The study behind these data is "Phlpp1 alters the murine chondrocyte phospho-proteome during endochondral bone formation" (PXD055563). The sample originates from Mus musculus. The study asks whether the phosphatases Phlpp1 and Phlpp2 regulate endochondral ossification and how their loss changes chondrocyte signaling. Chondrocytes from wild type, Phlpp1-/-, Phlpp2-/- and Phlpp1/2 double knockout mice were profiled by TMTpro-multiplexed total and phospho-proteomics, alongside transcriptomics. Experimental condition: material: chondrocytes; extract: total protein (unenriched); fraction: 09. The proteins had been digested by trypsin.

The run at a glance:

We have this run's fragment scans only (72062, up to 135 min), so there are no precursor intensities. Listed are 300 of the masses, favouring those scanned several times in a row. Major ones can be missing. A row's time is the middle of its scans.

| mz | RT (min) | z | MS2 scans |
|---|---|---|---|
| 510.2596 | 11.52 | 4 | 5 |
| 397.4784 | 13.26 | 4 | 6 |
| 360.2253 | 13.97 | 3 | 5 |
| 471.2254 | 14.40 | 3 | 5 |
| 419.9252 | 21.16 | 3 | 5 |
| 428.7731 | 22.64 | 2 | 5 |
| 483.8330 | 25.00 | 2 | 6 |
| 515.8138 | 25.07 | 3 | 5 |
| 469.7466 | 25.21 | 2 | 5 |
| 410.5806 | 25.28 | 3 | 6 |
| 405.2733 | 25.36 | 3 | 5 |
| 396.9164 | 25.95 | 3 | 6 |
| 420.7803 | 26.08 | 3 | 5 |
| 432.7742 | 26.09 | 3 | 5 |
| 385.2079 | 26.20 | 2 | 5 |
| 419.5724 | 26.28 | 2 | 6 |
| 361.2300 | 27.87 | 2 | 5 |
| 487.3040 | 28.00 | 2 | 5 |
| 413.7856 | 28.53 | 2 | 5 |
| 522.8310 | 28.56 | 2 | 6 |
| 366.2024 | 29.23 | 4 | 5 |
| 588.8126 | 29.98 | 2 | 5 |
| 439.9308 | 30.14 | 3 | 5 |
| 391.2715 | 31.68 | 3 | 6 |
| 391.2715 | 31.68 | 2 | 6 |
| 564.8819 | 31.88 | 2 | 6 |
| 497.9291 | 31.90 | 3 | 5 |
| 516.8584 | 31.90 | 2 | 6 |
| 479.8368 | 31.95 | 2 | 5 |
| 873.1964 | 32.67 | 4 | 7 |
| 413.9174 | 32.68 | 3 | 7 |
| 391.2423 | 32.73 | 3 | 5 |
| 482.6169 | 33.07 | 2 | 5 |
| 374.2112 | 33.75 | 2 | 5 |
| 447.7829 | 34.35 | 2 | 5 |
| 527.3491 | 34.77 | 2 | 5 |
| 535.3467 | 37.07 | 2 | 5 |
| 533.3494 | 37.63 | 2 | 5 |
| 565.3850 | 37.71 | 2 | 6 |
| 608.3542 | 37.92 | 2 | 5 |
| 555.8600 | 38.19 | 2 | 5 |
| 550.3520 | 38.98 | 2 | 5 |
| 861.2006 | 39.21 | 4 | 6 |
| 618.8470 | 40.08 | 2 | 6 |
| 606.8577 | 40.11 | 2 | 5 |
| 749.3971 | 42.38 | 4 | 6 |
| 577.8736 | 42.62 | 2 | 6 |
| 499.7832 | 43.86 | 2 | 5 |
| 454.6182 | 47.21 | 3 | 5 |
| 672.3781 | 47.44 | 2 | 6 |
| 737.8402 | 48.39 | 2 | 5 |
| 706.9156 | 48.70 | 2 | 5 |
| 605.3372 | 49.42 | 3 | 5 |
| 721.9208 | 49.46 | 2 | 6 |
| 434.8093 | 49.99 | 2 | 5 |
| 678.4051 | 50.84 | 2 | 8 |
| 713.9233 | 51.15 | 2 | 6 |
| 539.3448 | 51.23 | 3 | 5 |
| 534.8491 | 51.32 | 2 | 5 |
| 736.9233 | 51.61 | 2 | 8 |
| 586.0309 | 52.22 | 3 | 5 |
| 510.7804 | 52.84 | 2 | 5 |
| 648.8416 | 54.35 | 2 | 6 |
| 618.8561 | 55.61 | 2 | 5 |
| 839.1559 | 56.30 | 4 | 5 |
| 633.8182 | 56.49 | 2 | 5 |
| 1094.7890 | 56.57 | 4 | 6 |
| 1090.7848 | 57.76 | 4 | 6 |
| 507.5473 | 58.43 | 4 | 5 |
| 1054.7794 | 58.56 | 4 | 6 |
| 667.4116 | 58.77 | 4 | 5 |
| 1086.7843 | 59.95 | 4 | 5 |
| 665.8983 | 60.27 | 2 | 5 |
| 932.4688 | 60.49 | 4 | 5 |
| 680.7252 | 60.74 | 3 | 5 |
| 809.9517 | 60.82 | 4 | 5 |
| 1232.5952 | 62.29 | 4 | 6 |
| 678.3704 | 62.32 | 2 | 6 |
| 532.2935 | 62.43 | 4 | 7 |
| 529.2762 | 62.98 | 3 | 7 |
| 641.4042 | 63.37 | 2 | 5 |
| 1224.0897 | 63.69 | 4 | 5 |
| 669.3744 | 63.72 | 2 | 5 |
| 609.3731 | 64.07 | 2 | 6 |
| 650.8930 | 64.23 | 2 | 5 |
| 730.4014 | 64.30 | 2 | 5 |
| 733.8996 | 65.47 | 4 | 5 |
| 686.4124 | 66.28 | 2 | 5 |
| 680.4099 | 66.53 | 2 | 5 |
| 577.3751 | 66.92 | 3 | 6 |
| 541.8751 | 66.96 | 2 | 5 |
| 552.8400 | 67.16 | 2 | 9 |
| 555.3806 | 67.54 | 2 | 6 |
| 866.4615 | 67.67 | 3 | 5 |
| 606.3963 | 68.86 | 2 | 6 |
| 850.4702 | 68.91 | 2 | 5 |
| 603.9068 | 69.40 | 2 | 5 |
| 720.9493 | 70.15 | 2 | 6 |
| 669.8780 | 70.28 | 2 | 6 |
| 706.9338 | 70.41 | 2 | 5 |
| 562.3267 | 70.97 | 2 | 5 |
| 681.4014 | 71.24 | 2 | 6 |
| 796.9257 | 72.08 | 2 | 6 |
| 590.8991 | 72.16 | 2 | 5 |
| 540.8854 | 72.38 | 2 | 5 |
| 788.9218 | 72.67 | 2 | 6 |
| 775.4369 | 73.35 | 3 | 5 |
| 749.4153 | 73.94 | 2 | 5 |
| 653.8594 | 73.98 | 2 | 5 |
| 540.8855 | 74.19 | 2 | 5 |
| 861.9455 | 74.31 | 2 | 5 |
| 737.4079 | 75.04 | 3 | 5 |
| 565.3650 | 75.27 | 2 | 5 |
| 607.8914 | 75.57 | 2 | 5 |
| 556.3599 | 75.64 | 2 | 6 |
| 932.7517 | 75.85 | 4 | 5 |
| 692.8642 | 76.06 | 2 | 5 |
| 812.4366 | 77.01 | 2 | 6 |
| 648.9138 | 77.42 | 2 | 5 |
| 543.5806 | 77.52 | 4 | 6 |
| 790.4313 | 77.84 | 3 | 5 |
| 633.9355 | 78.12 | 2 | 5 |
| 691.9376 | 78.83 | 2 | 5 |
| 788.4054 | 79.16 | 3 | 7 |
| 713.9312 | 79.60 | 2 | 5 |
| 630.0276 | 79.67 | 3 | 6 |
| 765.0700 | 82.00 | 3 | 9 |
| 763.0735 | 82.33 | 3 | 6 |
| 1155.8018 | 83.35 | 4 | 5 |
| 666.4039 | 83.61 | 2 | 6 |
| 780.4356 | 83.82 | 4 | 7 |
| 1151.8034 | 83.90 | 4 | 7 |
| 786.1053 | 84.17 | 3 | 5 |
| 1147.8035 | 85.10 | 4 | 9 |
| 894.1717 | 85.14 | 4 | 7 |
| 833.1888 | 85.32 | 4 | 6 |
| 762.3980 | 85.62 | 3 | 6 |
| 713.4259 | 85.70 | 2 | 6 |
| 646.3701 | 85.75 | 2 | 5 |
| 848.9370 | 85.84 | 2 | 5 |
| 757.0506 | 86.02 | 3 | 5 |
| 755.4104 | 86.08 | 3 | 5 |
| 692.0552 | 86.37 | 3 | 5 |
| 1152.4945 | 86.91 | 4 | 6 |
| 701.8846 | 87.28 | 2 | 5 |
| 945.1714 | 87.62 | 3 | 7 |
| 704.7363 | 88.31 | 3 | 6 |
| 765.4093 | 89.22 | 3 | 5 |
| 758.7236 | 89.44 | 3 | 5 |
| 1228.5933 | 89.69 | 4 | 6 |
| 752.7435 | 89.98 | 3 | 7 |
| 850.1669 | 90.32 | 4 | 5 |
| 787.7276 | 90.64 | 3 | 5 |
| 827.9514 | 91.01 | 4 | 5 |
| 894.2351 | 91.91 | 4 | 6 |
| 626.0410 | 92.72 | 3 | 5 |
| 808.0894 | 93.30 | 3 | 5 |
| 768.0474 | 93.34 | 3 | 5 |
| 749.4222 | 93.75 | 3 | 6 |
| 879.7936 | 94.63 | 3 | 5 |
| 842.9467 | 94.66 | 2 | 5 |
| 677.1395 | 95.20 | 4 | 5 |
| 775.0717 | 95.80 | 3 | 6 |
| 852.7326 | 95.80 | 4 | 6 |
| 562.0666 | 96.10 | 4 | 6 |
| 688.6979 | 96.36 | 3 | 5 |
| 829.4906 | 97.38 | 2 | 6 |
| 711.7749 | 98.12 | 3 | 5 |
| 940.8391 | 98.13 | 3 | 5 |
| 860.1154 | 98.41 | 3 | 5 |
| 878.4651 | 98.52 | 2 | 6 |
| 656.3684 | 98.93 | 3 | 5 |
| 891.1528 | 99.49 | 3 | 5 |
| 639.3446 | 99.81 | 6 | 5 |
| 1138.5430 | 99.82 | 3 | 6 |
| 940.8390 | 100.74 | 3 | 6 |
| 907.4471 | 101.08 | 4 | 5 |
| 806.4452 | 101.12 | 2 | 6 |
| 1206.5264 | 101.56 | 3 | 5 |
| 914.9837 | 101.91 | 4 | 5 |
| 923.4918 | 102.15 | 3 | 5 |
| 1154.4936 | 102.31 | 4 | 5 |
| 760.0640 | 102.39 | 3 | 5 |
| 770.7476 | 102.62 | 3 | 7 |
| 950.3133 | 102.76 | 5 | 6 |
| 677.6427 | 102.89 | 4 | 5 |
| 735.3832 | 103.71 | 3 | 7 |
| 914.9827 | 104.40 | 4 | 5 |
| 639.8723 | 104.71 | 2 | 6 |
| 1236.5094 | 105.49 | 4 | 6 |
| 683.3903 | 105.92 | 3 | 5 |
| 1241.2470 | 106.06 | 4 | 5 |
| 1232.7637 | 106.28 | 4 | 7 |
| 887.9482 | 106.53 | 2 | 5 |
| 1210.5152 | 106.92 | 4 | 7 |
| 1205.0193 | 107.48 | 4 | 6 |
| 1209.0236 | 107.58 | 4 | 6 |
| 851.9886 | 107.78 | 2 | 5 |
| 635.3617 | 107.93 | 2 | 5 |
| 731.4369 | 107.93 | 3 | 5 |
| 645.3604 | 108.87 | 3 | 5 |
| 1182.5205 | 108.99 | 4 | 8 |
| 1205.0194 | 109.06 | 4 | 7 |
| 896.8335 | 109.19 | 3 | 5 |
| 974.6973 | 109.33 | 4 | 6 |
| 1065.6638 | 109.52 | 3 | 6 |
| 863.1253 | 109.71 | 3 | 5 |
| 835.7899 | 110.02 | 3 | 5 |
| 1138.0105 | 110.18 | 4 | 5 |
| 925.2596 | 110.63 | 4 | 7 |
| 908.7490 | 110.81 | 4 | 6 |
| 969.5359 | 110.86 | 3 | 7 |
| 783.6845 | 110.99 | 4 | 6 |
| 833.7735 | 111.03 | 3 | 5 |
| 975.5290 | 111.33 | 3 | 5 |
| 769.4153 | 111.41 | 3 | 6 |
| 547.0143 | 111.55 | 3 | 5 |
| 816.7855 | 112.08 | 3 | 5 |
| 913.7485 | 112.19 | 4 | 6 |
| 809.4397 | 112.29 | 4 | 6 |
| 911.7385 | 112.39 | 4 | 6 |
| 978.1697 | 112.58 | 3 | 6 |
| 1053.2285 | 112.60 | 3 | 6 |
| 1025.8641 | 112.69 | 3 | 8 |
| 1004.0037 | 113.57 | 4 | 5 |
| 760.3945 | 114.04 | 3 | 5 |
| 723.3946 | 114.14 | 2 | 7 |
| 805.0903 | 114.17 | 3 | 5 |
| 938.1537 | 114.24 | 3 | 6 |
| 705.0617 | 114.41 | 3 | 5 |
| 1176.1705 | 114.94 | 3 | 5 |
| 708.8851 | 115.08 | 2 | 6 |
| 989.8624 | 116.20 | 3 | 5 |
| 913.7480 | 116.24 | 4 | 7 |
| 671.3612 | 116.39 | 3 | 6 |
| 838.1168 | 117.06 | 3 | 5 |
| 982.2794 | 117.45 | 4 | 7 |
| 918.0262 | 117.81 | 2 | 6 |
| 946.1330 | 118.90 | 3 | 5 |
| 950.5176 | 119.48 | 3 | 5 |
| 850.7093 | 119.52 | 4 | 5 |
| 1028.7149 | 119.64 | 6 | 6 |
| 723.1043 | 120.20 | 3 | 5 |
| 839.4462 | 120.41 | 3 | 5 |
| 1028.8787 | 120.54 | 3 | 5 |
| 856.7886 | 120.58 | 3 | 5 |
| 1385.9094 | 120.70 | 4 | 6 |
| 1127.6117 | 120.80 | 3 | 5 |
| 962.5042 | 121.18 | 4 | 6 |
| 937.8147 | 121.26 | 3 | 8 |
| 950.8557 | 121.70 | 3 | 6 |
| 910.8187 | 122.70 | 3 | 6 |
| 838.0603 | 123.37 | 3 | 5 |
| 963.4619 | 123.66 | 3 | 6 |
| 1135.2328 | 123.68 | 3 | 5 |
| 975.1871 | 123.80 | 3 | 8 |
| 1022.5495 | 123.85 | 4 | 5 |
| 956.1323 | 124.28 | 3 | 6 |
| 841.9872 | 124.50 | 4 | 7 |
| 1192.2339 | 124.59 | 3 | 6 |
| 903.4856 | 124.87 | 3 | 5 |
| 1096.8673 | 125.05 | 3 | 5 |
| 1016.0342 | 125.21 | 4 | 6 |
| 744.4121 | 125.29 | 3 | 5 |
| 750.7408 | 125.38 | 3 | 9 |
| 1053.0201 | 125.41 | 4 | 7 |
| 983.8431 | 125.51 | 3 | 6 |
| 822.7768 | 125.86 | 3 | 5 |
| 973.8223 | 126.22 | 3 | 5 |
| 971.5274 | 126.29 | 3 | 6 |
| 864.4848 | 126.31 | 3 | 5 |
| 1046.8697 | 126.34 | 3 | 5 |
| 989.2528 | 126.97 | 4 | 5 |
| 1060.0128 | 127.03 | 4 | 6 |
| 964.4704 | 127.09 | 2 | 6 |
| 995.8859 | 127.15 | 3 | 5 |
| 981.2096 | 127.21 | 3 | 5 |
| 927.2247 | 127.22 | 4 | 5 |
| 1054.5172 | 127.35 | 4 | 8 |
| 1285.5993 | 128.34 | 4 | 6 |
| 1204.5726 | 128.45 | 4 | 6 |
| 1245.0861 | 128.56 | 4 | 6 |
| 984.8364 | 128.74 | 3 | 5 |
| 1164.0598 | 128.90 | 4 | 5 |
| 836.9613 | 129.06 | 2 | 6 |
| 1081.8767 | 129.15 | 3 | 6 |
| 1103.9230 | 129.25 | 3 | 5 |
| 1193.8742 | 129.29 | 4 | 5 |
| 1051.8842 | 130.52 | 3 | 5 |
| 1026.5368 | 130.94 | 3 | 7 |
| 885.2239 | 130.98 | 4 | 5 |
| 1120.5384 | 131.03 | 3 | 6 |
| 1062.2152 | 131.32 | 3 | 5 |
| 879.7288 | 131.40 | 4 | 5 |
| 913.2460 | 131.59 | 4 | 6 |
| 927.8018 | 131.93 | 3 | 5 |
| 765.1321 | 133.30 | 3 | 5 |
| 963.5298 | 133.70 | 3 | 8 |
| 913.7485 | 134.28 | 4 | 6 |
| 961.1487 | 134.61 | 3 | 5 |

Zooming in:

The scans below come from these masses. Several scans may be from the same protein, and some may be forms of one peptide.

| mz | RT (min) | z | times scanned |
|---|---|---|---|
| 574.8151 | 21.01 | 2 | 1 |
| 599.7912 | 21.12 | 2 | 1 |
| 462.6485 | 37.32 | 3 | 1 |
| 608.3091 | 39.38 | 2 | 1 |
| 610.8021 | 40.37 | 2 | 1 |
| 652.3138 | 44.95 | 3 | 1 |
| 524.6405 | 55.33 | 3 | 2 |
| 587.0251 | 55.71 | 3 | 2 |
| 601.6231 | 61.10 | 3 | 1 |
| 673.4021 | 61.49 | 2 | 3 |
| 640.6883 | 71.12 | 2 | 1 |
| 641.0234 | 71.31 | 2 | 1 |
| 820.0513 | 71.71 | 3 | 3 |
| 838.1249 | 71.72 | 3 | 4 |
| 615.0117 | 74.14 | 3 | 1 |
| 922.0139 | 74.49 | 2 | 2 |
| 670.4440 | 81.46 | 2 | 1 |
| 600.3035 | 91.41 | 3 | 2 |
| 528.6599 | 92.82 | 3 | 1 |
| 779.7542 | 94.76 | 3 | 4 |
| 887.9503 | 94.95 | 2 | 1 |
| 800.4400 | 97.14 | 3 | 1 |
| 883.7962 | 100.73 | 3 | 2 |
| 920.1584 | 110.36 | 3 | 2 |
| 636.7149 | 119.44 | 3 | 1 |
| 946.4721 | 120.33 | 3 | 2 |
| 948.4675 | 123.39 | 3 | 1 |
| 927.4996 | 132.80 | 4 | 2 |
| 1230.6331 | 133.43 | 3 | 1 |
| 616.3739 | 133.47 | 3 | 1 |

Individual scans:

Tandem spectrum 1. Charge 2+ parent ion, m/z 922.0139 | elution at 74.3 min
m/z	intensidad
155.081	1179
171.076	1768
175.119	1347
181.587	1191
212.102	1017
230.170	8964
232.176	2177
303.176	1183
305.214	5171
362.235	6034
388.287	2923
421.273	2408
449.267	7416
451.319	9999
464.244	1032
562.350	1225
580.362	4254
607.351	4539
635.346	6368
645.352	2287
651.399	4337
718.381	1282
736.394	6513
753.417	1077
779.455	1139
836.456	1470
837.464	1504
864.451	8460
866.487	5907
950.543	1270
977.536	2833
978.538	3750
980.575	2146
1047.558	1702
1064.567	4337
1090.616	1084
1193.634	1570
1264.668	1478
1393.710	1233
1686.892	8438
Fragment matches:
y1 +K[TMTpro] 451.32
y2 +E 580.36
y3 +A 651.40
y4 +Q 779.46
y5 +S 866.49
b1 +[TMTpro]-G 362.24
b2 +S 449.27
b3 +W 635.35
b4 +T 736.39
b5 +Q 864.45
b6 +L 977.54
b7 +S 1064.57
y2-H2O 562.35
b4-H2O 718.38
a2 421.27
a3 607.35
a5 836.46
cleaved tag 305.21
a5 M+1 837.46
Suggested sequence: [TMTpro]-GSWTQLSQAEK[TMTpro]
Conf.: 0.99
Could also be: -
Protein: Cytochrome c oxidase subunit 4 isoform 2, mitochondrial (Cox4i2, Q91W29)

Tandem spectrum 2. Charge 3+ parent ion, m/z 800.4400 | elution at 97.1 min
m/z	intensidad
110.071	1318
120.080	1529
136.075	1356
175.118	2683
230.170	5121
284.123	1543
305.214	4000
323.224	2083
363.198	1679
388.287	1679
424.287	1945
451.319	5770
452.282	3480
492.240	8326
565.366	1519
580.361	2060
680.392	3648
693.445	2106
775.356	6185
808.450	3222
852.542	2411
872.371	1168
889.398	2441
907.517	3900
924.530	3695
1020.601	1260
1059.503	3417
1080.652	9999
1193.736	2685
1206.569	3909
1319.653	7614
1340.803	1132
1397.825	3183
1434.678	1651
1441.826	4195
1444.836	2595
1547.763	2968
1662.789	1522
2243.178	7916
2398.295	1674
Fragment matches:
y1 +R 175.12
y3 +ST 363.20
y4 +E 492.24
y7 +PAD 775.36
y8 +N 889.40
y10 +GL 1059.50
y11 +F 1206.57
y12 +I 1319.65
y13 +D 1434.68
y14 +L 1547.76
y15 +D 1662.79
b2 +[TMTpro]-K[TMTpro]D 852.54
b4 +LD 1080.65
b5 +I 1193.74
b6 +F 1340.80
b7 +G 1397.83
y8-NH3 872.37
internal PAD 284.12
imm(F) 120.08
cleaved tag 305.21
Suggested sequence: [TMTpro]-K[TMTpro]DLDIFGLNPADESTR
Conf.: 0.99
Could also be: -
Protein: Platelet-derived growth factor receptor alpha (Pdgfra, P26618)

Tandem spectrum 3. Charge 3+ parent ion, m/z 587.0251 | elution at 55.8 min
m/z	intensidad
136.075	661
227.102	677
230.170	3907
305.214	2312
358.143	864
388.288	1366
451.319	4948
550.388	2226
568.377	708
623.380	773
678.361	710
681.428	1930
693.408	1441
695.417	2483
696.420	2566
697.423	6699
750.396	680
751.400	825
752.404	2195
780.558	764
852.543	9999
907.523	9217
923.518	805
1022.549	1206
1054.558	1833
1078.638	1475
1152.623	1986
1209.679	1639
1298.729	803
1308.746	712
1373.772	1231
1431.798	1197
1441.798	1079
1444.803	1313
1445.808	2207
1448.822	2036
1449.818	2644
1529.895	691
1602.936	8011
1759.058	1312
Fragment matches:
y1 +K[TMTpro] 451.32
y2 +V 550.39
y3 +M 681.43
y5 +PE 907.52
y6 +D 1022.55
b2 +[TMTpro]-K[TMTpro]D 852.54
b4 +PE 1078.64
b5 +M 1209.68
b6 +V 1308.75
prec 1759.06
internal PEM 358.14
cleaved tag 305.21
Suggested sequence: [TMTpro]-K[TMTpro]DPEMVK[TMTpro]
Conf.: 0.99
Could also be: -
Protein: Alanine--tRNA ligase, cytoplasmic (Aars1, Q8BGQ7)

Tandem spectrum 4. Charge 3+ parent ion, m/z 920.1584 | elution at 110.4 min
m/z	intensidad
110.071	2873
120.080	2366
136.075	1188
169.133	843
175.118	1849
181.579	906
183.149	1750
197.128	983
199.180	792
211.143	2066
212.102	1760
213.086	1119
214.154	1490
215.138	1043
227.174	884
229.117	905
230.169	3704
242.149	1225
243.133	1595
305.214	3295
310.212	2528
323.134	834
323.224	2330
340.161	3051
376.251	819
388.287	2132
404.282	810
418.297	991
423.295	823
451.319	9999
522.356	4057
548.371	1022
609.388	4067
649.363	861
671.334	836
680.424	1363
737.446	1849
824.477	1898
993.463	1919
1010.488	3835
Fragment matches:
y1 +K[TMTpro] 451.32
y2 +A 522.36
y3 +S 609.39
y4 +A 680.42
y5 +G 737.45
y6 +S 824.48
b2 +QL 242.15
b6 671.33
b9 +PNQ 1010.49
b9-NH3 993.46
a2 214.15
internal PL-CO 183.15
internal LI-CO 199.18
internal PL 211.14
internal NP 212.10
internal LE-CO 215.14
internal LI 227.17
internal ID 229.12
internal LE 243.13
internal PLV 310.21
internal PNQ 340.16
internal PLVI 423.30
internal PNQPLV 649.36
cleaved tag 305.21
Suggested sequence: QLIDSNPNQPLVILEMESGASAK[TMTpro]
Conf.: 0.90
Could also be: -
Protein: Alanine--tRNA ligase, cytoplasmic (Aars1, Q8BGQ7)

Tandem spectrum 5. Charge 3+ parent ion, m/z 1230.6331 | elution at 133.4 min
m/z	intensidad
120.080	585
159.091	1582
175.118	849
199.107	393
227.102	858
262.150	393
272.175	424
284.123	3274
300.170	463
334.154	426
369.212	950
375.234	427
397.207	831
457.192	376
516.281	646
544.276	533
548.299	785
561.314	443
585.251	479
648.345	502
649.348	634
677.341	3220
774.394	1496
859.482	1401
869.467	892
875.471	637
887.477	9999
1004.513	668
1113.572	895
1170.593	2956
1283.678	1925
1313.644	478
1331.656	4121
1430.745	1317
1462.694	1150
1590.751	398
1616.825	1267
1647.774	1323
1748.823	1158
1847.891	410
Fragment matches:
y1 +R 175.12
y2 +S 262.15
y3 +L 375.23
y4 +W 561.31
y5 +S 648.35
y7 +QV 875.47
y8 +E 1004.51
y11 +PTE 1331.66
y12 +M 1462.69
y13 +Q 1590.75
y14 +G 1647.77
y15 +T 1748.82
y16 +V 1847.89
b3 +[TMTpro]-GGE 548.30
b4 +E 677.34
b5 +P 774.39
b6 +L 887.48
b8 +PE 1113.57
b9 +G 1170.59
b10 +L 1283.68
b11 +F 1430.75
b12 +W 1616.83
y11-H2O 1313.64
b6-H2O 869.47
a4 649.35
a6 859.48
internal PT 199.11
internal EP 227.10
internal WL-CO 272.18
internal PEG 284.12
internal WL 300.17
internal FW 334.15
internal LPEG 397.21
internal PTEE 457.19
internal PEGLF 544.28
internal PTEEQ 585.25
imm(F) 120.08
imm(W) 159.09
Suggested sequence: [TMTpro]-GGEEPLPEGLFWLLVTGQMPTEEQVSWLSR
Conf.: 0.99
Could also be: -
Protein: Citrate synthase, mitochondrial (Cs, Q9CZU6)

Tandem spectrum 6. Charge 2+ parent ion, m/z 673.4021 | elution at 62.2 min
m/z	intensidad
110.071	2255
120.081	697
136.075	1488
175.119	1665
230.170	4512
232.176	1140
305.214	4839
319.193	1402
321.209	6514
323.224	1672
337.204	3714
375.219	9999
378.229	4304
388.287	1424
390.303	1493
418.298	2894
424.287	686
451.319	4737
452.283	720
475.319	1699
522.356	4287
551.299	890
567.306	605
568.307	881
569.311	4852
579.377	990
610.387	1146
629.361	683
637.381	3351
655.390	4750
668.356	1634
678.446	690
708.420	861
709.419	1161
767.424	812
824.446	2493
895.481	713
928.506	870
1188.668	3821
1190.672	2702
Fragment matches:
y1 +K[TMTpro] 451.32
y2 +A 522.36
y3 +N[Deamidated] 637.38
y4 +A 708.42
y6 +GY 928.51
b1 +[TMTpro]-L 418.30
b2 +G 475.32
b4 +YA 709.42
b5 +N[Deamidated] 824.45
b6 +A 895.48
a1 390.30
a3 610.39
imm(Y) 136.08
cleaved tag 305.21
Suggested sequence: [TMTpro]-LGYAN[Deamidated]AK[TMTpro]
Conf.: 0.99
Could also be: -
Protein: Eukaryotic translation initiation factor 2 subunit 3, X-linked (Eif2s3x, Q9Z0N1) (or a close relative)

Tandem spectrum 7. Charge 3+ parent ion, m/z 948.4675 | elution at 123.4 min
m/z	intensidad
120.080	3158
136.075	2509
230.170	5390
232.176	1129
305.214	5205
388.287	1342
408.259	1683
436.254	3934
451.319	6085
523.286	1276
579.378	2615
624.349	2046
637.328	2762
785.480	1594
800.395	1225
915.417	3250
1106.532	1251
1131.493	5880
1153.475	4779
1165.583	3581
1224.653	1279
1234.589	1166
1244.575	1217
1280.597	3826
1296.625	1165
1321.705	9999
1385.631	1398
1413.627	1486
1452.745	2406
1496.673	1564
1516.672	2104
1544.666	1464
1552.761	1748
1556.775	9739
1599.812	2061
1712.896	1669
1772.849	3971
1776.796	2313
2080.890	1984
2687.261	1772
Fragment matches:
y1 +K[TMTpro] 451.32
y2 +Q 579.38
y7 1224.65
y8 +P 1321.71
y9 +M 1452.75
y10 +F 1599.81
y11 +L 1712.90
b1 +[TMTpro]-M 436.25
b2 +S 523.29
b3 +N 637.33
b4 +Y 800.40
b5 +D 915.42
b7 +TD 1131.49
b8 +L 1244.58
b14 2080.89
a1 408.26
imm(F) 120.08
imm(Y) 136.08
cleaved tag 305.21
Suggested sequence: [TMTpro]-MSNYDTDLFMPYFEAIQK[TMTpro] with a sodium ion in place of a proton (+21.982 Da) (unlocalised)
Conf.: 0.90
Could also be: -
Protein: Alanine--tRNA ligase, cytoplasmic (Aars1, Q8BGQ7)

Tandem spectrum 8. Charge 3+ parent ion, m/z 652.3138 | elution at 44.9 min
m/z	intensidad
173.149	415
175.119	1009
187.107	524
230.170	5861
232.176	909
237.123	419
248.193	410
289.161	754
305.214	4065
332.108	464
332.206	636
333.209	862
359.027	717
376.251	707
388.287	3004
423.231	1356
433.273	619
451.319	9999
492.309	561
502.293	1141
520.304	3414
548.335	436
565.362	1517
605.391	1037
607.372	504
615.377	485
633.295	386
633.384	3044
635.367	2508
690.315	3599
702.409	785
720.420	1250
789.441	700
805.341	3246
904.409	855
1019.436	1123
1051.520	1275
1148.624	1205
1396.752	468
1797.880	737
Fragment matches:
y1 +R 175.12
y2 +N 289.16
y5 +SQE 633.30
y6 +G 690.32
y7 +D 805.34
y8 +V 904.41
y9 +D 1019.44
b1 +[TMTpro]-A 376.25
b2 +G 433.27
b3 +S 520.30
b4 +L 633.38
b5 +S 720.42
b8 +SED 1051.52
b3-H2O 502.29
b4-H2O 615.38
b5-H2O 702.41
b6-H2O 789.44
a3 492.31
a4 605.39
internal SED 332.11
cleaved tag 305.21
Suggested sequence: [TMTpro]-AGSLSSEDVDGSQENR
Conf.: 0.99
Could also be: -
Protein: Biorientation of chromosomes in cell division protein 1-like 1 (Bod1l, E9Q6J5)

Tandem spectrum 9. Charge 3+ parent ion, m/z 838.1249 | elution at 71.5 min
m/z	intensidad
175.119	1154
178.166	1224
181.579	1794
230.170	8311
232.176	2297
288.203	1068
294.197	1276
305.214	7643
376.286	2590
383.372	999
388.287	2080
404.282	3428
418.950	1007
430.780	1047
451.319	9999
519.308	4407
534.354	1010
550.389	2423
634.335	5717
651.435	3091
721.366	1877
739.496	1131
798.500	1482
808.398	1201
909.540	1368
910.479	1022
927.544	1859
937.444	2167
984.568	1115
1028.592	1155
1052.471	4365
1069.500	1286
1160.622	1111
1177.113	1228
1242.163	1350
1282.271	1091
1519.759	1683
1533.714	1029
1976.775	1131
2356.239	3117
Fragment matches:
y1 +K[TMTpro] 451.32
y2 +V 550.39
y3 +T 651.44
y4 +F 798.50
y5 +E 927.54
y6 +T 1028.59
b1 +[TMTpro]-V 404.28
b2 +D 519.31
b3 +D 634.34
b4 +S 721.37
b5 +S 808.40
b6 +E 937.44
b7 +D 1052.47
y5-H2O 909.54
a1 376.29
internal K[TMTpro]T 534.35
cleaved tag 305.21
Suggested sequence: [TMTpro]-VDDSSEDK[TMTpro]TEFTVK[TMTpro]
Conf.: 0.99
Could also be: -
Protein: Alanine--tRNA ligase, cytoplasmic (Aars1, Q8BGQ7)

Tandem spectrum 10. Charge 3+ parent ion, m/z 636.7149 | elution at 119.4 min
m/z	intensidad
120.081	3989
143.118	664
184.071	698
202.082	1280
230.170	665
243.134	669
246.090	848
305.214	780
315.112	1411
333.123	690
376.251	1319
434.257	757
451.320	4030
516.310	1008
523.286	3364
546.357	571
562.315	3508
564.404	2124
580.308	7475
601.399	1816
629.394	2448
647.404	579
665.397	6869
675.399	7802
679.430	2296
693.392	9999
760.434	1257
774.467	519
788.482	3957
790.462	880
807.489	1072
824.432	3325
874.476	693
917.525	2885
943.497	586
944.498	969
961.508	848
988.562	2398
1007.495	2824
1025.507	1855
Fragment matches:
y1 +K[TMTpro] 451.32
y2 +L 564.40
y3 +D 679.43
y4 +Q 807.49
b1 +[TMTpro]-E 434.26
b2 +Q 562.32
b3 +L 675.40
b4 +L 788.48
b5 +E 917.53
b6 +A 988.56
y4-NH3 790.46
y9-NH3++ 665.40
a3 647.40
internal LE 243.13
cleaved tag 305.21
Suggested sequence: [TMTpro]-EQLLEALQDLK[TMTpro]
Conf.: 0.99
Could also be: -
Protein: U8 snoRNA-decapping enzyme (Nudt16, Q6P3D0)

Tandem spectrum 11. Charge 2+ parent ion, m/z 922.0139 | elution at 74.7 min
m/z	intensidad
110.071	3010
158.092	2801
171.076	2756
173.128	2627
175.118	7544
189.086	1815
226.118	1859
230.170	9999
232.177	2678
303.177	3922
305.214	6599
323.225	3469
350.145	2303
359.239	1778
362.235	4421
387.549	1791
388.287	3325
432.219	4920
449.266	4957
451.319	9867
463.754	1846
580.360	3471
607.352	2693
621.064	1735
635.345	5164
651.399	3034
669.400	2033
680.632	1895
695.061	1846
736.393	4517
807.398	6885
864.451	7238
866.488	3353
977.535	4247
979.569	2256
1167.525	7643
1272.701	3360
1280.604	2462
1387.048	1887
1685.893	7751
Same precursor as scan 1 and at about the same time. Recurring here: that scan's b3, b4, b5, b6, y1, y2, y3 and y5.
Fragment matches:
y1 +K[TMTpro] 451.32
y2 +E 580.36
y3 +A 651.40
y5 +SQ 866.49
y6 +L 979.57
b1 +[TMTpro]-G 362.24
b2 +S 449.27
b3 +W 635.35
b4 +T 736.39
b5 +Q 864.45
b6 +L 977.54
a3 607.35
cleaved tag 305.21
Suggested sequence: [TMTpro]-GSWTQLSQAEK[TMTpro]
Conf.: 0.99
Could also be: -
Protein: Cytochrome c oxidase subunit 4 isoform 2, mitochondrial (Cox4i2, Q91W29)

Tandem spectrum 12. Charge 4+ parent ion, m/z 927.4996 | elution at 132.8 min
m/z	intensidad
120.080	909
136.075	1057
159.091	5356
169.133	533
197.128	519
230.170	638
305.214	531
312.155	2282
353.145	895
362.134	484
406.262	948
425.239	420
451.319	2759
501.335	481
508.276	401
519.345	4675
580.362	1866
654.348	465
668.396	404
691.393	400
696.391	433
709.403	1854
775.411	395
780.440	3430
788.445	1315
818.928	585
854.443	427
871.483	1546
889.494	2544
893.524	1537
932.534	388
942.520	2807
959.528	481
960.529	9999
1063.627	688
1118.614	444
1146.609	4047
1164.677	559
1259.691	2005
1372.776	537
Fragment matches:
y1 +K[TMTpro] 451.32
y2 +E 580.36
y3 +E 709.40
y4 +A 780.44
y5 +I 893.52
y7 +GL 1063.63
y8 +T 1164.68
b1 +[TMTpro]-T 406.26
b2 +I 519.35
b5 +PGD 788.45
b6 +T 889.49
b7 +A 960.53
b8 +W 1146.61
b9 +L 1259.69
b10 +L 1372.78
y3-H2O 691.39
b2-H2O 501.34
b6-H2O 871.48
b7-H2O 942.52
a7 932.53
a8 1118.61
internal PV-CO 169.13
internal PV 197.13
internal PVD 312.16
internal PVDL 425.24
imm(F) 120.08
imm(Y) 136.08
imm(W) 159.09
cleaved tag 305.21
Suggested sequence: [TMTpro]-TIPGDTAWLLYDTYGFPVDLTGLIAEEK[TMTpro]
Conf.: 0.99
Could also be: -
Protein: Alanine--tRNA ligase, cytoplasmic (Aars1, Q8BGQ7)

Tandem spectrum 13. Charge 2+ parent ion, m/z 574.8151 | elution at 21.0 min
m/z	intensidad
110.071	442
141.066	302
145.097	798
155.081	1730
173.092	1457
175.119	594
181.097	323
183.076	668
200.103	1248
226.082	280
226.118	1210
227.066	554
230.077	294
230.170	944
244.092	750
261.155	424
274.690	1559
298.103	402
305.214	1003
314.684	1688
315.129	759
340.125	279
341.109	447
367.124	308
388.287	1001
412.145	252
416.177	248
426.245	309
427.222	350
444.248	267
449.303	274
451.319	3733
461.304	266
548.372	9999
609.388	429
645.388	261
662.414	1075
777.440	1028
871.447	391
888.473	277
Fragment matches:
y1 +K[TMTpro] 451.32
y2 +P 548.37
y3 +N 662.41
y4 +D 777.44
b2 +AT 173.09
y3-NH3 645.39
y5-NH3 888.47
y5-H2O++ 444.25
b2-H2O 155.08
b3-H2O 226.12
a2 145.10
internal AQ 200.10
internal DN 230.08
internal QD 244.09
internal AQD 315.13
internal TAQD 416.18
cleaved tag 305.21
Suggested sequence: ATAQDNPK[TMTpro]
Conf.: 0.99
Could also be: -
Protein: Apoptosis-inducing factor 1, mitochondrial (Aifm1, Q9Z0X1)

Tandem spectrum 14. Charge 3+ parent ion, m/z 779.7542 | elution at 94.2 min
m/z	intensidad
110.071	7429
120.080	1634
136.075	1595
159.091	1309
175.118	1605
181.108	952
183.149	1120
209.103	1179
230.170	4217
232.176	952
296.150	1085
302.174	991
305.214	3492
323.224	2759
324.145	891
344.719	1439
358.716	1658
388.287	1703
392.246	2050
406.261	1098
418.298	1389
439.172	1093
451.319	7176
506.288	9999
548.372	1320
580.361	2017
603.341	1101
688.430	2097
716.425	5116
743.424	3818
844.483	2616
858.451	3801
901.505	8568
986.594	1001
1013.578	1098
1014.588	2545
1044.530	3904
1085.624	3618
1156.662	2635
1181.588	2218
Fragment matches:
y1 +K[TMTpro] 451.32
y2 +E 580.36
y3 +Y 743.42
y4 +D 858.45
y5 +W 1044.53
y6 +H 1181.59
b1 +[TMTpro]-S 392.25
b2 +N 506.29
b3 +P 603.34
b4 +I 716.43
b5 +Q 844.48
b6 +G 901.51
b7 +L 1014.59
b8 +A 1085.62
b9 +A 1156.66
a4 688.43
a7 986.59
internal AH-CO 181.11
internal AH 209.10
internal HW-CO 296.15
internal HW 324.15
internal HWD 439.17
imm(H) 110.07
imm(Y) 136.08
imm(W) 159.09
cleaved tag 305.21
Suggested sequence: [TMTpro]-SNPIQGLAAHWDYEK[TMTpro]
Conf.: 0.99
Could also be: -
Protein: Cytochrome c oxidase subunit 4 isoform 2, mitochondrial (Cox4i2, Q91W29)

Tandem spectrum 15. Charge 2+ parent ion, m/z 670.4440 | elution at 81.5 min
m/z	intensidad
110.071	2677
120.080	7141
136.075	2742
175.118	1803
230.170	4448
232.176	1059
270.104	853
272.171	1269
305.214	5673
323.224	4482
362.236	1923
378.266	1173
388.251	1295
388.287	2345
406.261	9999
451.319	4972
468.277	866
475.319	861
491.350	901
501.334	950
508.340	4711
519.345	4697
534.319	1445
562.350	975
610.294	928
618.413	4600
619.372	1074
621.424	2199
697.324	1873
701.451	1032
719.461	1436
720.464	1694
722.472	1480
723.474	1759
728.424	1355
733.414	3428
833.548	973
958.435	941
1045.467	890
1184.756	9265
Fragment matches:
y1 +K[TMTpro] 451.32
y2 +G 508.34
y3 +L 621.42
y4 +T 722.47
b1 +[TMTpro]-T 406.26
b2 +L 519.35
b3 +V 618.41
b4 +T 719.46
b2-H2O 501.33
b4-H2O 701.45
a1 378.27
a2 491.35
cleaved tag 305.21
Suggested sequence: [TMTpro]-TLVTLGK[TMTpro]
Conf.: 0.99
Could also be: -
Protein: [Pyruvate dehydrogenase (acetyl-transferring)] kinase isozyme 3, mitochondrial (Pdk3, Q922H2)
Looks chimeric with: [TMTpro]-GSLGGGFSSGGFSGGSFSR (3+, m/z 671.33): y1 175.12, b3 562.35, y6 610.29, b4 619.37, y7 697.32, b6 733.41, y10 958.44, y11 1045.47

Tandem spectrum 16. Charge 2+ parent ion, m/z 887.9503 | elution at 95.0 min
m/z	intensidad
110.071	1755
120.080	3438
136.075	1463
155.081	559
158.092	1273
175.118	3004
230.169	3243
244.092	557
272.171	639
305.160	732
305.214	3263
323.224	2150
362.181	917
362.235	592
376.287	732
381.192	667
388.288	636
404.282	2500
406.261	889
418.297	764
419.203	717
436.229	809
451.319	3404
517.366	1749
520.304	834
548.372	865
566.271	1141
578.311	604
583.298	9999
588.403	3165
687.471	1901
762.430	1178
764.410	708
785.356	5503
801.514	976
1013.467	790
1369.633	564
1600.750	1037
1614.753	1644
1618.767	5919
Fragment matches:
y1 +R 175.12
y4 +GGF 436.23
y5 +F 583.30
y7 +SD 785.36
y9 +ID 1013.47
y13 1369.63
b1 +[TMTpro]-T 406.26
b3 +GG 520.30
b5 +LE 762.43
y1-NH3 158.09
y2-NH3 305.16
y3-NH3 362.18
y4-NH3 419.20
y5-NH3 566.27
imm(F) 120.08
cleaved tag 305.21
Suggested sequence: [TMTpro]-TGGLEIDSDFGGFR
Conf.: 0.99
Could also be: -
Protein: Apoptosis-inducing factor 1, mitochondrial (Aifm1, Q9Z0X1)

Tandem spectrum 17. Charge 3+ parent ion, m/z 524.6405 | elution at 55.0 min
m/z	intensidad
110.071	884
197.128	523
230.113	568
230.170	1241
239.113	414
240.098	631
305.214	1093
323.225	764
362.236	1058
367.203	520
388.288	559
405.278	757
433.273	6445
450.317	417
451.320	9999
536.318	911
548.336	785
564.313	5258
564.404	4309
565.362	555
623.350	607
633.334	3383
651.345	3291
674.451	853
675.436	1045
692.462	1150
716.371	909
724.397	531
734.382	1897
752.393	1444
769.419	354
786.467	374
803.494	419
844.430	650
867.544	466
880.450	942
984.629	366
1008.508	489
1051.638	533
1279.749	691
Fragment matches:
y1 +K[TMTpro] 451.32
y2 +I 564.40
y3 +Q 692.46
b1 +[TMTpro]-G 362.24
b2 +A 433.27
b3 +M 564.31
b4 +S 651.35
b5 +T 752.39
b6 +Q 880.45
b7 +Q 1008.51
y3-H2O 674.45
y3-NH3 675.44
y4-NH3 803.49
b4-H2O 633.33
b5-H2O 734.38
a2 405.28
a3 536.32
a4 623.35
a5 724.40
internal TQ 230.11
cleaved tag 305.21
Suggested sequence: [TMTpro]-GAMSTQQIK[TMTpro]
Conf.: 0.99
Could also be: -
Protein: Alanine--tRNA ligase, cytoplasmic (Aars1, Q8BGQ7)

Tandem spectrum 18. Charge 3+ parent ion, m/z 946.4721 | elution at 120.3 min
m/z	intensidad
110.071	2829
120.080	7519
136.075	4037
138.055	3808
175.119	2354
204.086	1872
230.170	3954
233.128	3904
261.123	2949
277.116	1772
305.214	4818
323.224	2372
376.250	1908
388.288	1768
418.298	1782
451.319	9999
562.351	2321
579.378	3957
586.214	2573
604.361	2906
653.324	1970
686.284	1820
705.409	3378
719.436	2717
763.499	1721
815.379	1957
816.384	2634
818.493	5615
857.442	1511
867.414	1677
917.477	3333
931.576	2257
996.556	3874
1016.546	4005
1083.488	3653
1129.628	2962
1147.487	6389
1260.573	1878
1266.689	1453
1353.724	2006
Fragment matches:
y1 +K[TMTpro] 451.32
y2 +Q 579.38
y4 +AI 763.50
b3 +[TMTpro]-M[Oxidation]SN 653.32
b4 +Y 816.38
b7 +DTD 1147.49
b8 +L 1260.57
y2-NH3 562.35
b5-CH4SO 867.41
b7-CH4SO 1083.49
imm(F) 120.08
imm(Y) 136.08
cleaved tag 305.21
Suggested sequence: [TMTpro]-M[Oxidation]SNYDTDLFMPYFEAIQK[TMTpro]
Conf.: 0.90
Could also be: -
Protein: Alanine--tRNA ligase, cytoplasmic (Aars1, Q8BGQ7)

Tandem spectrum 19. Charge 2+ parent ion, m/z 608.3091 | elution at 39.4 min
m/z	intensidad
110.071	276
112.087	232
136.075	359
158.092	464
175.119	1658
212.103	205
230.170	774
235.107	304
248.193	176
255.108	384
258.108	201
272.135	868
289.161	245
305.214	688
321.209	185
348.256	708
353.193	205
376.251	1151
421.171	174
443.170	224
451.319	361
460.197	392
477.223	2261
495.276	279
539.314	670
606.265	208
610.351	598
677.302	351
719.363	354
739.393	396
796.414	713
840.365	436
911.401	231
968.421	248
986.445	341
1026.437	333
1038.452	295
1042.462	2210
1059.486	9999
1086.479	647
Fragment matches:
y1 +R 175.12
y2 +N 289.16
y4 +GM 477.22
y5 +E 606.27
y6 +A 677.30
y7 +Y 840.37
b1 +[TMTpro]-A 376.25
b2 +Y 539.31
b3 +A 610.35
b4 +E 739.39
b5 +G 796.41
y1-NH3 158.09
y2-NH3 272.14
y4-NH3 460.20
a1 348.26
internal AEG 258.11
internal YAEG 421.17
imm(R-NH3) 112.09
imm(Y) 136.08
cleaved tag 305.21
Suggested sequence: [TMTpro]-AYAEGMNR
Conf.: 0.99
Could also be: -
Protein: Citrate synthase, mitochondrial (Cs, Q9CZU6)

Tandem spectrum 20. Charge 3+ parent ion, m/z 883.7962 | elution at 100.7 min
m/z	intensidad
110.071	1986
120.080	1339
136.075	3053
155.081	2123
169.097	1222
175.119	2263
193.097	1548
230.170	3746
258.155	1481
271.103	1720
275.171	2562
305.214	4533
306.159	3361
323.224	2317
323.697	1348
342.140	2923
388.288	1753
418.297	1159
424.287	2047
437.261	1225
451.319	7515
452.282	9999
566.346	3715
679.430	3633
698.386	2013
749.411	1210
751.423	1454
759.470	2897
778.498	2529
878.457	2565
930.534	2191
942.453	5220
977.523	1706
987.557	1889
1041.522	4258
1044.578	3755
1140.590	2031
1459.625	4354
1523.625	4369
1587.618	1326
Fragment matches:
y1 +K[TMTpro] 451.32
y2 +D 566.35
y3 +L 679.43
y4 +V 778.50
b3 +[TMTpro]-M[Oxidation]FV 698.39
b5 +DE 942.45
b6 +V 1041.52
b7 +V 1140.59
b4-CH4SO 749.41
b5-CH4SO 878.46
b6-CH4SO 977.52
imm(F) 120.08
cleaved tag 305.21
Suggested sequence: [TMTpro]-M[Oxidation]FVDEVVTGQEC[Carbamidomethyl]GVVLDK[TMTpro]
Conf.: 0.90
Could also be: -
Protein: Alanine--tRNA ligase, cytoplasmic (Aars1, Q8BGQ7)

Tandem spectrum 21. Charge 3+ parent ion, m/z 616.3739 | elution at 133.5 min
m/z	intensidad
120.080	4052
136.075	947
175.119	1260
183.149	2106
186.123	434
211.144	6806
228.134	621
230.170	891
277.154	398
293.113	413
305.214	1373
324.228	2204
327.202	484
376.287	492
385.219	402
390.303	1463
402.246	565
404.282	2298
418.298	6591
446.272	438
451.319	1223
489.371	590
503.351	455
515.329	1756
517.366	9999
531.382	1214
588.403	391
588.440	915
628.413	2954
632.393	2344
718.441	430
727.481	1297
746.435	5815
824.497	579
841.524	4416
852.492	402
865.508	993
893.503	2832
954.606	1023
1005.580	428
Fragment matches:
y1 +R 175.12
y3 +NI 402.25
y4 +I 515.33
y5 +L 628.41
y6 +V 727.48
y7 +N 841.52
y8 +L 954.61
b1 +[TMTpro]-V 404.28
b2 +L 517.37
b3 +D 632.39
b4 +N 746.44
b5 +F 893.50
y3-NH3 385.22
y7-NH3 824.50
a1 376.29
a2 489.37
a4 718.44
a5 865.51
internal LN 228.13
internal LNV 327.20
imm(F) 120.08
cleaved tag 305.21
Suggested sequence: [TMTpro]-VLDNFLNVLINIR
Conf.: 0.99
Could also be: -
Protein: [Pyruvate dehydrogenase (acetyl-transferring)] kinase isozyme 3, mitochondrial (Pdk3, Q922H2)

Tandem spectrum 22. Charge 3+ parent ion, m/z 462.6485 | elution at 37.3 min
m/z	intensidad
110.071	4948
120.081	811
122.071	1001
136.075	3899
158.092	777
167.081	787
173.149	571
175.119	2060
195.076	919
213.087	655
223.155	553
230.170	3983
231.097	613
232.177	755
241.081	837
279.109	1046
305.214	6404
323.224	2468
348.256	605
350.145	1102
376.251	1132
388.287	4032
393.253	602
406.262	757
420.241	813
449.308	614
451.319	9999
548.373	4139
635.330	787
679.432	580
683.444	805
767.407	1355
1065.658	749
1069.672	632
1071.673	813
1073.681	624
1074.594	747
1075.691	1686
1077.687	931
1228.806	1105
Fragment matches: none
Suggested sequence: no peptide assigned

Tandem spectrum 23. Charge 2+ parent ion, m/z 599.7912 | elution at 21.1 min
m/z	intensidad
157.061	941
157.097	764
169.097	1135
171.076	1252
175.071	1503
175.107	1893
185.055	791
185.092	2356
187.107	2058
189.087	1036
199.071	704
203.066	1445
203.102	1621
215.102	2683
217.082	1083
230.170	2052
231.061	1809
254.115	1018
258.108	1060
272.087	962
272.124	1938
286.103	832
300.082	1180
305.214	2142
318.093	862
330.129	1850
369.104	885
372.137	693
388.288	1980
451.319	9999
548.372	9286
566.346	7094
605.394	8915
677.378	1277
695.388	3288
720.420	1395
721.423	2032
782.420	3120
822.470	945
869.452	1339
Fragment matches:
y1 +K[TMTpro] 451.32
y2 +D 566.35
y3 +E 695.39
y4 +S 782.42
y5 +S 869.45
b2 +VD 215.10
b3 +D 330.13
y3-H2O 677.38
a2 187.11
internal DDS-H2O 300.08
internal DDS 318.09
cleaved tag 305.21
Suggested sequence: VDDSSEDK[TMTpro]
Conf.: 0.99
Could also be: -
Protein: Alanine--tRNA ligase, cytoplasmic (Aars1, Q8BGQ7)

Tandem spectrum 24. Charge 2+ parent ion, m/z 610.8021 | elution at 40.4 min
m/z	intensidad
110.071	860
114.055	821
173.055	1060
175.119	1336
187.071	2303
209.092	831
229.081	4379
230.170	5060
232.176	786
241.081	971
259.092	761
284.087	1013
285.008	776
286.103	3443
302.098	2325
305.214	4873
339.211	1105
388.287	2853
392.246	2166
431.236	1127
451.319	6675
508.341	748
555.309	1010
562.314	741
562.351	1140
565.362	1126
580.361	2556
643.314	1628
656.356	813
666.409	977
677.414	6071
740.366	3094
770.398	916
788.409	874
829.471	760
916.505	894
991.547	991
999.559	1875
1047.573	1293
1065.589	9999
Fragment matches:
y1 +K[TMTpro] 451.32
y2 +E 580.36
y3 +P 677.41
b1 +[Acetyl]-A 114.06
b2 +D 229.08
b3 +G 286.10
y2-H2O 562.35
internal DGE-H2O 284.09
internal DGE 302.10
cleaved tag 305.21
Suggested sequence: [Acetyl]-ADGEEPEK[TMTpro]
Conf.: 0.99
Could also be: -
Protein: NEDD8-activating enzyme E1 catalytic subunit (Uba3, Q8C878)

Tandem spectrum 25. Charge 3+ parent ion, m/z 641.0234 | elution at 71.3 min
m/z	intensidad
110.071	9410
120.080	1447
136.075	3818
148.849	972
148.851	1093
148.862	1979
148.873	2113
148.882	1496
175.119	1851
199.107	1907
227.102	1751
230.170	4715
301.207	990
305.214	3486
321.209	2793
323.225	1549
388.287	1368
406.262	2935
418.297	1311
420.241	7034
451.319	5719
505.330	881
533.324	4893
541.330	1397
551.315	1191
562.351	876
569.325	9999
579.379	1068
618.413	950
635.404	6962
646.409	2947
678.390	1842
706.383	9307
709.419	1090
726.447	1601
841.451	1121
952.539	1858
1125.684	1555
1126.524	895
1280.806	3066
Fragment matches:
y1 +K[TMTpro] 451.32
y2 +Q 579.38
y3 +F 726.45
y5 +PE 952.54
b1 +[TMTpro]-T 406.26
b2 +Y 569.33
b3 +H 706.38
y2-NH3 562.35
y3-NH3 709.42
b2-H2O 551.32
a2 541.33
a3 678.39
internal PE-CO 199.11
internal PE 227.10
imm(H) 110.07
imm(F) 120.08
imm(Y) 136.08
cleaved tag 305.21
Suggested sequence: [TMTpro]-TYHYVPEFQK[TMTpro] picked at isotope +1
Conf.: 0.99
Could also be: -
Protein: Protein YIPF1 (Yipf1, Q91VU1)

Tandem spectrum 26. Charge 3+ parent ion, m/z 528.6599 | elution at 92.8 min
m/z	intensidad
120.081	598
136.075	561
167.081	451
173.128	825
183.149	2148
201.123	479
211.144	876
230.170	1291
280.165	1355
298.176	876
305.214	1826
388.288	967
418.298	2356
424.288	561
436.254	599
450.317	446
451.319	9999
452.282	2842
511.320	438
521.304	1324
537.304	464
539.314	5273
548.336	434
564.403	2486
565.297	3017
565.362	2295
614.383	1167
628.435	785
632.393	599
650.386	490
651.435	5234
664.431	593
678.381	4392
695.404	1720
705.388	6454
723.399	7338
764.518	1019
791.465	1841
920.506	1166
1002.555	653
Fragment matches:
y1 +K[TMTpro] 451.32
y2 +I 564.40
y3 +S 651.44
y4 +L 764.52
b1 +[TMTpro]-F 452.28
b2 +S 539.31
b4 +PS 723.40
b2-H2O 521.30
b4-H2O 705.39
b7-H2O 1002.56
a1 424.29
a2 511.32
a4 695.40
internal LS-CO 173.13
internal PL-CO 183.15
internal LS 201.12
internal PL 211.14
internal SPL-H2O 280.17
internal SPL 298.18
imm(F) 120.08
cleaved tag 305.21
Suggested sequence: [TMTpro]-FSPSPLSIK[TMTpro]
Conf.: 0.99
Could also be: -
Protein: [Pyruvate dehydrogenase (acetyl-transferring)] kinase isozyme 3, mitochondrial (Pdk3, Q922H2)

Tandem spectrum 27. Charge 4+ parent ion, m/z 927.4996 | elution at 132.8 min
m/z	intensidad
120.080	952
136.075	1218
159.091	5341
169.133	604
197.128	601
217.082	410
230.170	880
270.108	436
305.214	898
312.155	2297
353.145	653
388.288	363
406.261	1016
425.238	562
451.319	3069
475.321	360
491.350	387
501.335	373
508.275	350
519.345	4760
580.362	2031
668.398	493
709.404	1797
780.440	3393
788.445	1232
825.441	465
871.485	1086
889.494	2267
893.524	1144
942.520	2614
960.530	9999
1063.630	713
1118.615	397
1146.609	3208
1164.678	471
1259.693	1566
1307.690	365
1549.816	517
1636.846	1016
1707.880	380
The same precursor as scan 12 and at about the same time. The peaks in common include that scan's b9, y1, y2, y3, y4, y5, y7 and y8.
Fragment matches:
y1 +K[TMTpro] 451.32
y2 +E 580.36
y3 +E 709.40
y4 +A 780.44
y5 +I 893.52
y7 +GL 1063.63
y8 +T 1164.68
b1 +[TMTpro]-T 406.26
b2 +I 519.35
b5 +PGD 788.45
b6 +T 889.49
b7 +A 960.53
b8 +W 1146.61
b9 +L 1259.69
b2-H2O 501.34
b6-H2O 871.49
b7-H2O 942.52
a2 491.35
a8 1118.62
internal PV-CO 169.13
internal PV 197.13
internal DT 217.08
internal PGD 270.11
internal PVD 312.16
internal PVDL 425.24
imm(F) 120.08
imm(Y) 136.08
imm(W) 159.09
cleaved tag 305.21
Suggested sequence: [TMTpro]-TIPGDTAWLLYDTYGFPVDLTGLIAEEK[TMTpro]
Conf.: 0.99
Could also be: -
Protein: Alanine--tRNA ligase, cytoplasmic (Aars1, Q8BGQ7)

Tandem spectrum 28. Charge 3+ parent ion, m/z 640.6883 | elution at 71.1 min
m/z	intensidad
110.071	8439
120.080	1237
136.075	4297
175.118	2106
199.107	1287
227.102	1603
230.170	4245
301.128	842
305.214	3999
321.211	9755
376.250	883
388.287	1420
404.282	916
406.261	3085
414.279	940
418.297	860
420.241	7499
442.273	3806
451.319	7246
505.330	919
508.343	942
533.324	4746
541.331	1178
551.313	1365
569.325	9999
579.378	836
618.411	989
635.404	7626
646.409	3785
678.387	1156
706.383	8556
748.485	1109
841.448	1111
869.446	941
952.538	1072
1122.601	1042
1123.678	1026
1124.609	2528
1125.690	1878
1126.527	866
Fragment matches:
y1 +K[TMTpro] 451.32
y2 +Q 579.38
y5 +PEF 952.54
b1 +[TMTpro]-T 406.26
b2 +Y 569.33
b3 +H 706.38
b4 +Y 869.45
b2-H2O 551.31
a2 541.33
a3 678.39
a4 841.45
internal PE-CO 199.11
internal PE 227.10
internal YH 301.13
imm(H) 110.07
imm(F) 120.08
imm(Y) 136.08
cleaved tag 305.21
Suggested sequence: [TMTpro]-TYHYVPEFQK[TMTpro]
Conf.: 0.99
Could also be: -
Protein: Protein YIPF1 (Yipf1, Q91VU1)

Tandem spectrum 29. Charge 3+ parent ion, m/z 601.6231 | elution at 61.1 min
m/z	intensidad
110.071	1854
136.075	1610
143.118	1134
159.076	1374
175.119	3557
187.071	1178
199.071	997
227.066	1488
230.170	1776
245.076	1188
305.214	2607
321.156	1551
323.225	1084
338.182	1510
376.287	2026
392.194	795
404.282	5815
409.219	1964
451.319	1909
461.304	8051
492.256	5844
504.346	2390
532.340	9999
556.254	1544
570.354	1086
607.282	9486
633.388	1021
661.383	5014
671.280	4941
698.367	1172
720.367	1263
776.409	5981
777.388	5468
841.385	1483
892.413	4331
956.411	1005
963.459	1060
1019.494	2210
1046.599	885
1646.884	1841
Fragment matches:
y1 +R 175.12
y2 +Y 338.18
y3 +A 409.22
y4 +M[Oxidation] 556.25
y5 +D 671.28
y7 +GI 841.39
y8 +D 956.41
b1 +[TMTpro]-V 404.28
b2 +G 461.30
b3 +A 532.34
b4 +E 661.38
b5 +D 776.41
b8 +ADG 1019.49
y2-NH3 321.16
y3-NH3 392.19
y4-CH4SO 492.26
y5-CH4SO 607.28
y6-CH4SO 720.37
y7-CH4SO 777.39
y8-CH4SO 892.41
a1 376.29
a3 504.35
a4 633.39
internal DA-CO 159.08
internal DA 187.07
internal ED-H2O 227.07
internal ED 245.08
imm(Y) 136.08
cleaved tag 305.21
Suggested sequence: [TMTpro]-VGAEDADGIDM[Oxidation]AYR
Conf.: 0.99
Could also be: -
Protein: Alanine--tRNA ligase, cytoplasmic (Aars1, Q8BGQ7)

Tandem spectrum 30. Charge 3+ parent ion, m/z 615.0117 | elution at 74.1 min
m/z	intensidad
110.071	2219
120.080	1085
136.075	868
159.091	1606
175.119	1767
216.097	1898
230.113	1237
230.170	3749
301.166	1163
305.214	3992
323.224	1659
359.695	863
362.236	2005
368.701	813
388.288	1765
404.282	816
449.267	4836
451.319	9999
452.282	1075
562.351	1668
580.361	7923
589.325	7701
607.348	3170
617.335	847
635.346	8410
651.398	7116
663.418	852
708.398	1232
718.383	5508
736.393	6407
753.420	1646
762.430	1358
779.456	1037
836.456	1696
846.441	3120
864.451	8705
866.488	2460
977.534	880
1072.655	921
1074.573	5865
The same neutral mass as scan 1, at another charge and at about the same time. The peaks in common include that scan's b4, b5, b6, y1, y2, y3, y4 and y5.
Fragment matches:
y1 +K[TMTpro] 451.32
y2 +E 580.36
y3 +A 651.40
y4 +Q 779.46
y5 +S 866.49
b1 +[TMTpro]-G 362.24
b2 +S 449.27
b3 +W 635.35
b4 +T 736.39
b5 +Q 864.45
b6 +L 977.53
y2-H2O 562.35
y4-NH3 762.43
b3-H2O 617.34
b4-H2O 718.38
b5-H2O 846.44
a3 607.35
a4 708.40
a5 836.46
internal SQ 216.10
internal TQ 230.11
imm(W) 159.09
cleaved tag 305.21
Suggested sequence: [TMTpro]-GSWTQLSQAEK[TMTpro]
Conf.: 0.99
Could also be: -
Protein: Cytochrome c oxidase subunit 4 isoform 2, mitochondrial (Cox4i2, Q91W29)

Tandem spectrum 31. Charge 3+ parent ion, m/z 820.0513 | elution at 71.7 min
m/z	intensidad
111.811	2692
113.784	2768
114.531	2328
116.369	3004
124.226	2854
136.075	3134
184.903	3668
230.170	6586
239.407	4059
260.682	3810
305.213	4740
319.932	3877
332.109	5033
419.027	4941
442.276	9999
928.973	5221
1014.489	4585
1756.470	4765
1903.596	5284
Fragment matches: none
Suggested sequence: unknown

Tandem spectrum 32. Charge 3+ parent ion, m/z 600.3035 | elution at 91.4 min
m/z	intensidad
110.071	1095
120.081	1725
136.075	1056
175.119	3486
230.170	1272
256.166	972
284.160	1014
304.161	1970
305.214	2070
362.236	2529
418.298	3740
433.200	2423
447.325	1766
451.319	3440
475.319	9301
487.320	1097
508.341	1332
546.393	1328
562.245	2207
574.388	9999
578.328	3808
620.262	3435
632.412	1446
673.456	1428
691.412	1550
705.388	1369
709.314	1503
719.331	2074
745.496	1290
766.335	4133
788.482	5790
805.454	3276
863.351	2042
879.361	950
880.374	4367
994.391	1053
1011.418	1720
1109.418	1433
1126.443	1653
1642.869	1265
Fragment matches:
y1 +R 175.12
y2 +E 304.16
y3 +E 433.20
y4 +E 562.25
y5 +F 709.31
y6 +G 766.34
y7 +N 880.37
y8 +M 1011.42
y9 +D 1126.44
y12++ +LVV 719.33
b1 +[TMTpro]-G 362.24
b2 +L 475.32
b3 +V 574.39
b4 +V 673.46
b5 +D 788.48
y7-NH3 863.35
y8-NH3 994.39
y9-NH3 1109.42
a2 447.33
a3 546.39
imm(F) 120.08
cleaved tag 305.21
Suggested sequence: [TMTpro]-GLVVDMNGFEEER
Conf.: 0.99
Could also be: -
Protein: Alanine--tRNA ligase, cytoplasmic (Aars1, Q8BGQ7)

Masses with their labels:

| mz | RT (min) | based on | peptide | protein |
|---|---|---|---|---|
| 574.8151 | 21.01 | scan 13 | ATAQDNPK[TMTpro] | Aifm1 |
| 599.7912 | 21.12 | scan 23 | VDDSSEDK[TMTpro] | Aars1 |
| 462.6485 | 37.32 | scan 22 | unknown | - |
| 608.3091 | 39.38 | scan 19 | [TMTpro]-AYAEGMNR | Cs |
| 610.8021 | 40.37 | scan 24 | [Acetyl]-ADGEEPEK[TMTpro] | Uba3 |
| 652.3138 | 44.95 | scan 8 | [TMTpro]-AGSLSSEDVDGSQENR | Bod1l |
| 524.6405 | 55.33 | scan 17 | [TMTpro]-GAMSTQQIK[TMTpro] | Aars1 |
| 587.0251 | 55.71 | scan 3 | [TMTpro]-K[TMTpro]DPEMVK[TMTpro] | Aars1 |
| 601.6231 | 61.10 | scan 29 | [TMTpro]-VGAEDADGIDM[Oxidation]AYR | Aars1 |
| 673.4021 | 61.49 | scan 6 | [TMTpro]-LGYAN[Deamidated]AK[TMTpro] | Eif2s3x (or a close relative) |
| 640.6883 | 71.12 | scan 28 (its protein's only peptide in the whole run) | [TMTpro]-TYHYVPEFQK[TMTpro] | Yipf1 (rests on one peptide) |
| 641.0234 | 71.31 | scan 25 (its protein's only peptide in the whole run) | [TMTpro]-TYHYVPEFQK[TMTpro] picked at isotope +1 | Yipf1 (rests on one peptide) |
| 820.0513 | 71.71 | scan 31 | unknown | - |
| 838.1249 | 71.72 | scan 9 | [TMTpro]-VDDSSEDK[TMTpro]TEFTVK[TMTpro] | Aars1 |
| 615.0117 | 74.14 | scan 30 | [TMTpro]-GSWTQLSQAEK[TMTpro] | Cox4i2 |
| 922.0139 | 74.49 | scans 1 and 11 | [TMTpro]-GSWTQLSQAEK[TMTpro] | Cox4i2 |
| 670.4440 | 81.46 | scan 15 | [TMTpro]-TLVTLGK[TMTpro] | Pdk3 |
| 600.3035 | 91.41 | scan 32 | [TMTpro]-GLVVDMNGFEEER | Aars1 |
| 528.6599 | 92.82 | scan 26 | [TMTpro]-FSPSPLSIK[TMTpro] | Pdk3 |
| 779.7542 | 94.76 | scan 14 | [TMTpro]-SNPIQGLAAHWDYEK[TMTpro] | Cox4i2 |
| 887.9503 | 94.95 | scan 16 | [TMTpro]-TGGLEIDSDFGGFR | Aifm1 |
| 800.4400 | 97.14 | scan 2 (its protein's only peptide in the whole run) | [TMTpro]-K[TMTpro]DLDIFGLNPADESTR | Pdgfra (rests on one peptide) |
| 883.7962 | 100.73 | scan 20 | [TMTpro]-M[Oxidation]FVDEVVTGQEC[Carbamidomethyl]GVVLDK[TMTpro] | Aars1 |
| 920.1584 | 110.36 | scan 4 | QLIDSNPNQPLVILEMESGASAK[TMTpro] | Aars1 |
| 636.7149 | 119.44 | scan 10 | [TMTpro]-EQLLEALQDLK[TMTpro] | Nudt16 |
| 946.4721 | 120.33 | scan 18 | [TMTpro]-M[Oxidation]SNYDTDLFMPYFEAIQK[TMTpro] | Aars1 |
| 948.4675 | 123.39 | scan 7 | [TMTpro]-MSNYDTDLFMPYFEAIQK[TMTpro], carrying a sodium ion in place of a proton (+21.982 Da) at an undetermined site | Aars1 |
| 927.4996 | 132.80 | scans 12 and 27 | [TMTpro]-TIPGDTAWLLYDTYGFPVDLTGLIAEEK[TMTpro] | Aars1 |
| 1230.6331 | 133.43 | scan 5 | [TMTpro]-GGEEPLPEGLFWLLVTGQMPTEEQVSWLSR | Cs |
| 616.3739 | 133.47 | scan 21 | [TMTpro]-VLDNFLNVLINIR | Pdk3 |

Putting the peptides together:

- Scans 1, 11, 14 and 30: 2 peptides of Cytochrome c oxidase subunit 4 isoform 2, mitochondrial (Cox4i2, Q91W29). These scans cover residues 71-81 and 153-167 of its 172 residues.
- Scans 3, 4, 7, 9, 12, 17, 18, 20, 23, 27, 29 and 32: 10 peptides of Alanine--tRNA ligase, cytoplasmic (Aars1, Q8BGQ7). These scans cover residues 255-272, 283-296, 366-372, 405-445, 514-531, 551-564, 642-650 and 847-869 of its 968 residues.
- Scans 5 and 19: 2 peptides of Citrate synthase, mitochondrial (Cs, Q9CZU6). These scans cover residues 110-139 and 184-191 of its 464 residues.
- Scans 13 and 16: 2 peptides of Apoptosis-inducing factor 1, mitochondrial (Aifm1, Q9Z0X1). These scans cover residues 408-421 and 510-517 of its 612 residues.
- Scans 15, 21 and 26: 3 peptides of [Pyruvate dehydrogenase (acetyl-transferring)] kinase isozyme 3, mitochondrial (Pdk3, Q922H2). These scans cover residues 22-30, 104-116 and 272-278 of its 415 residues.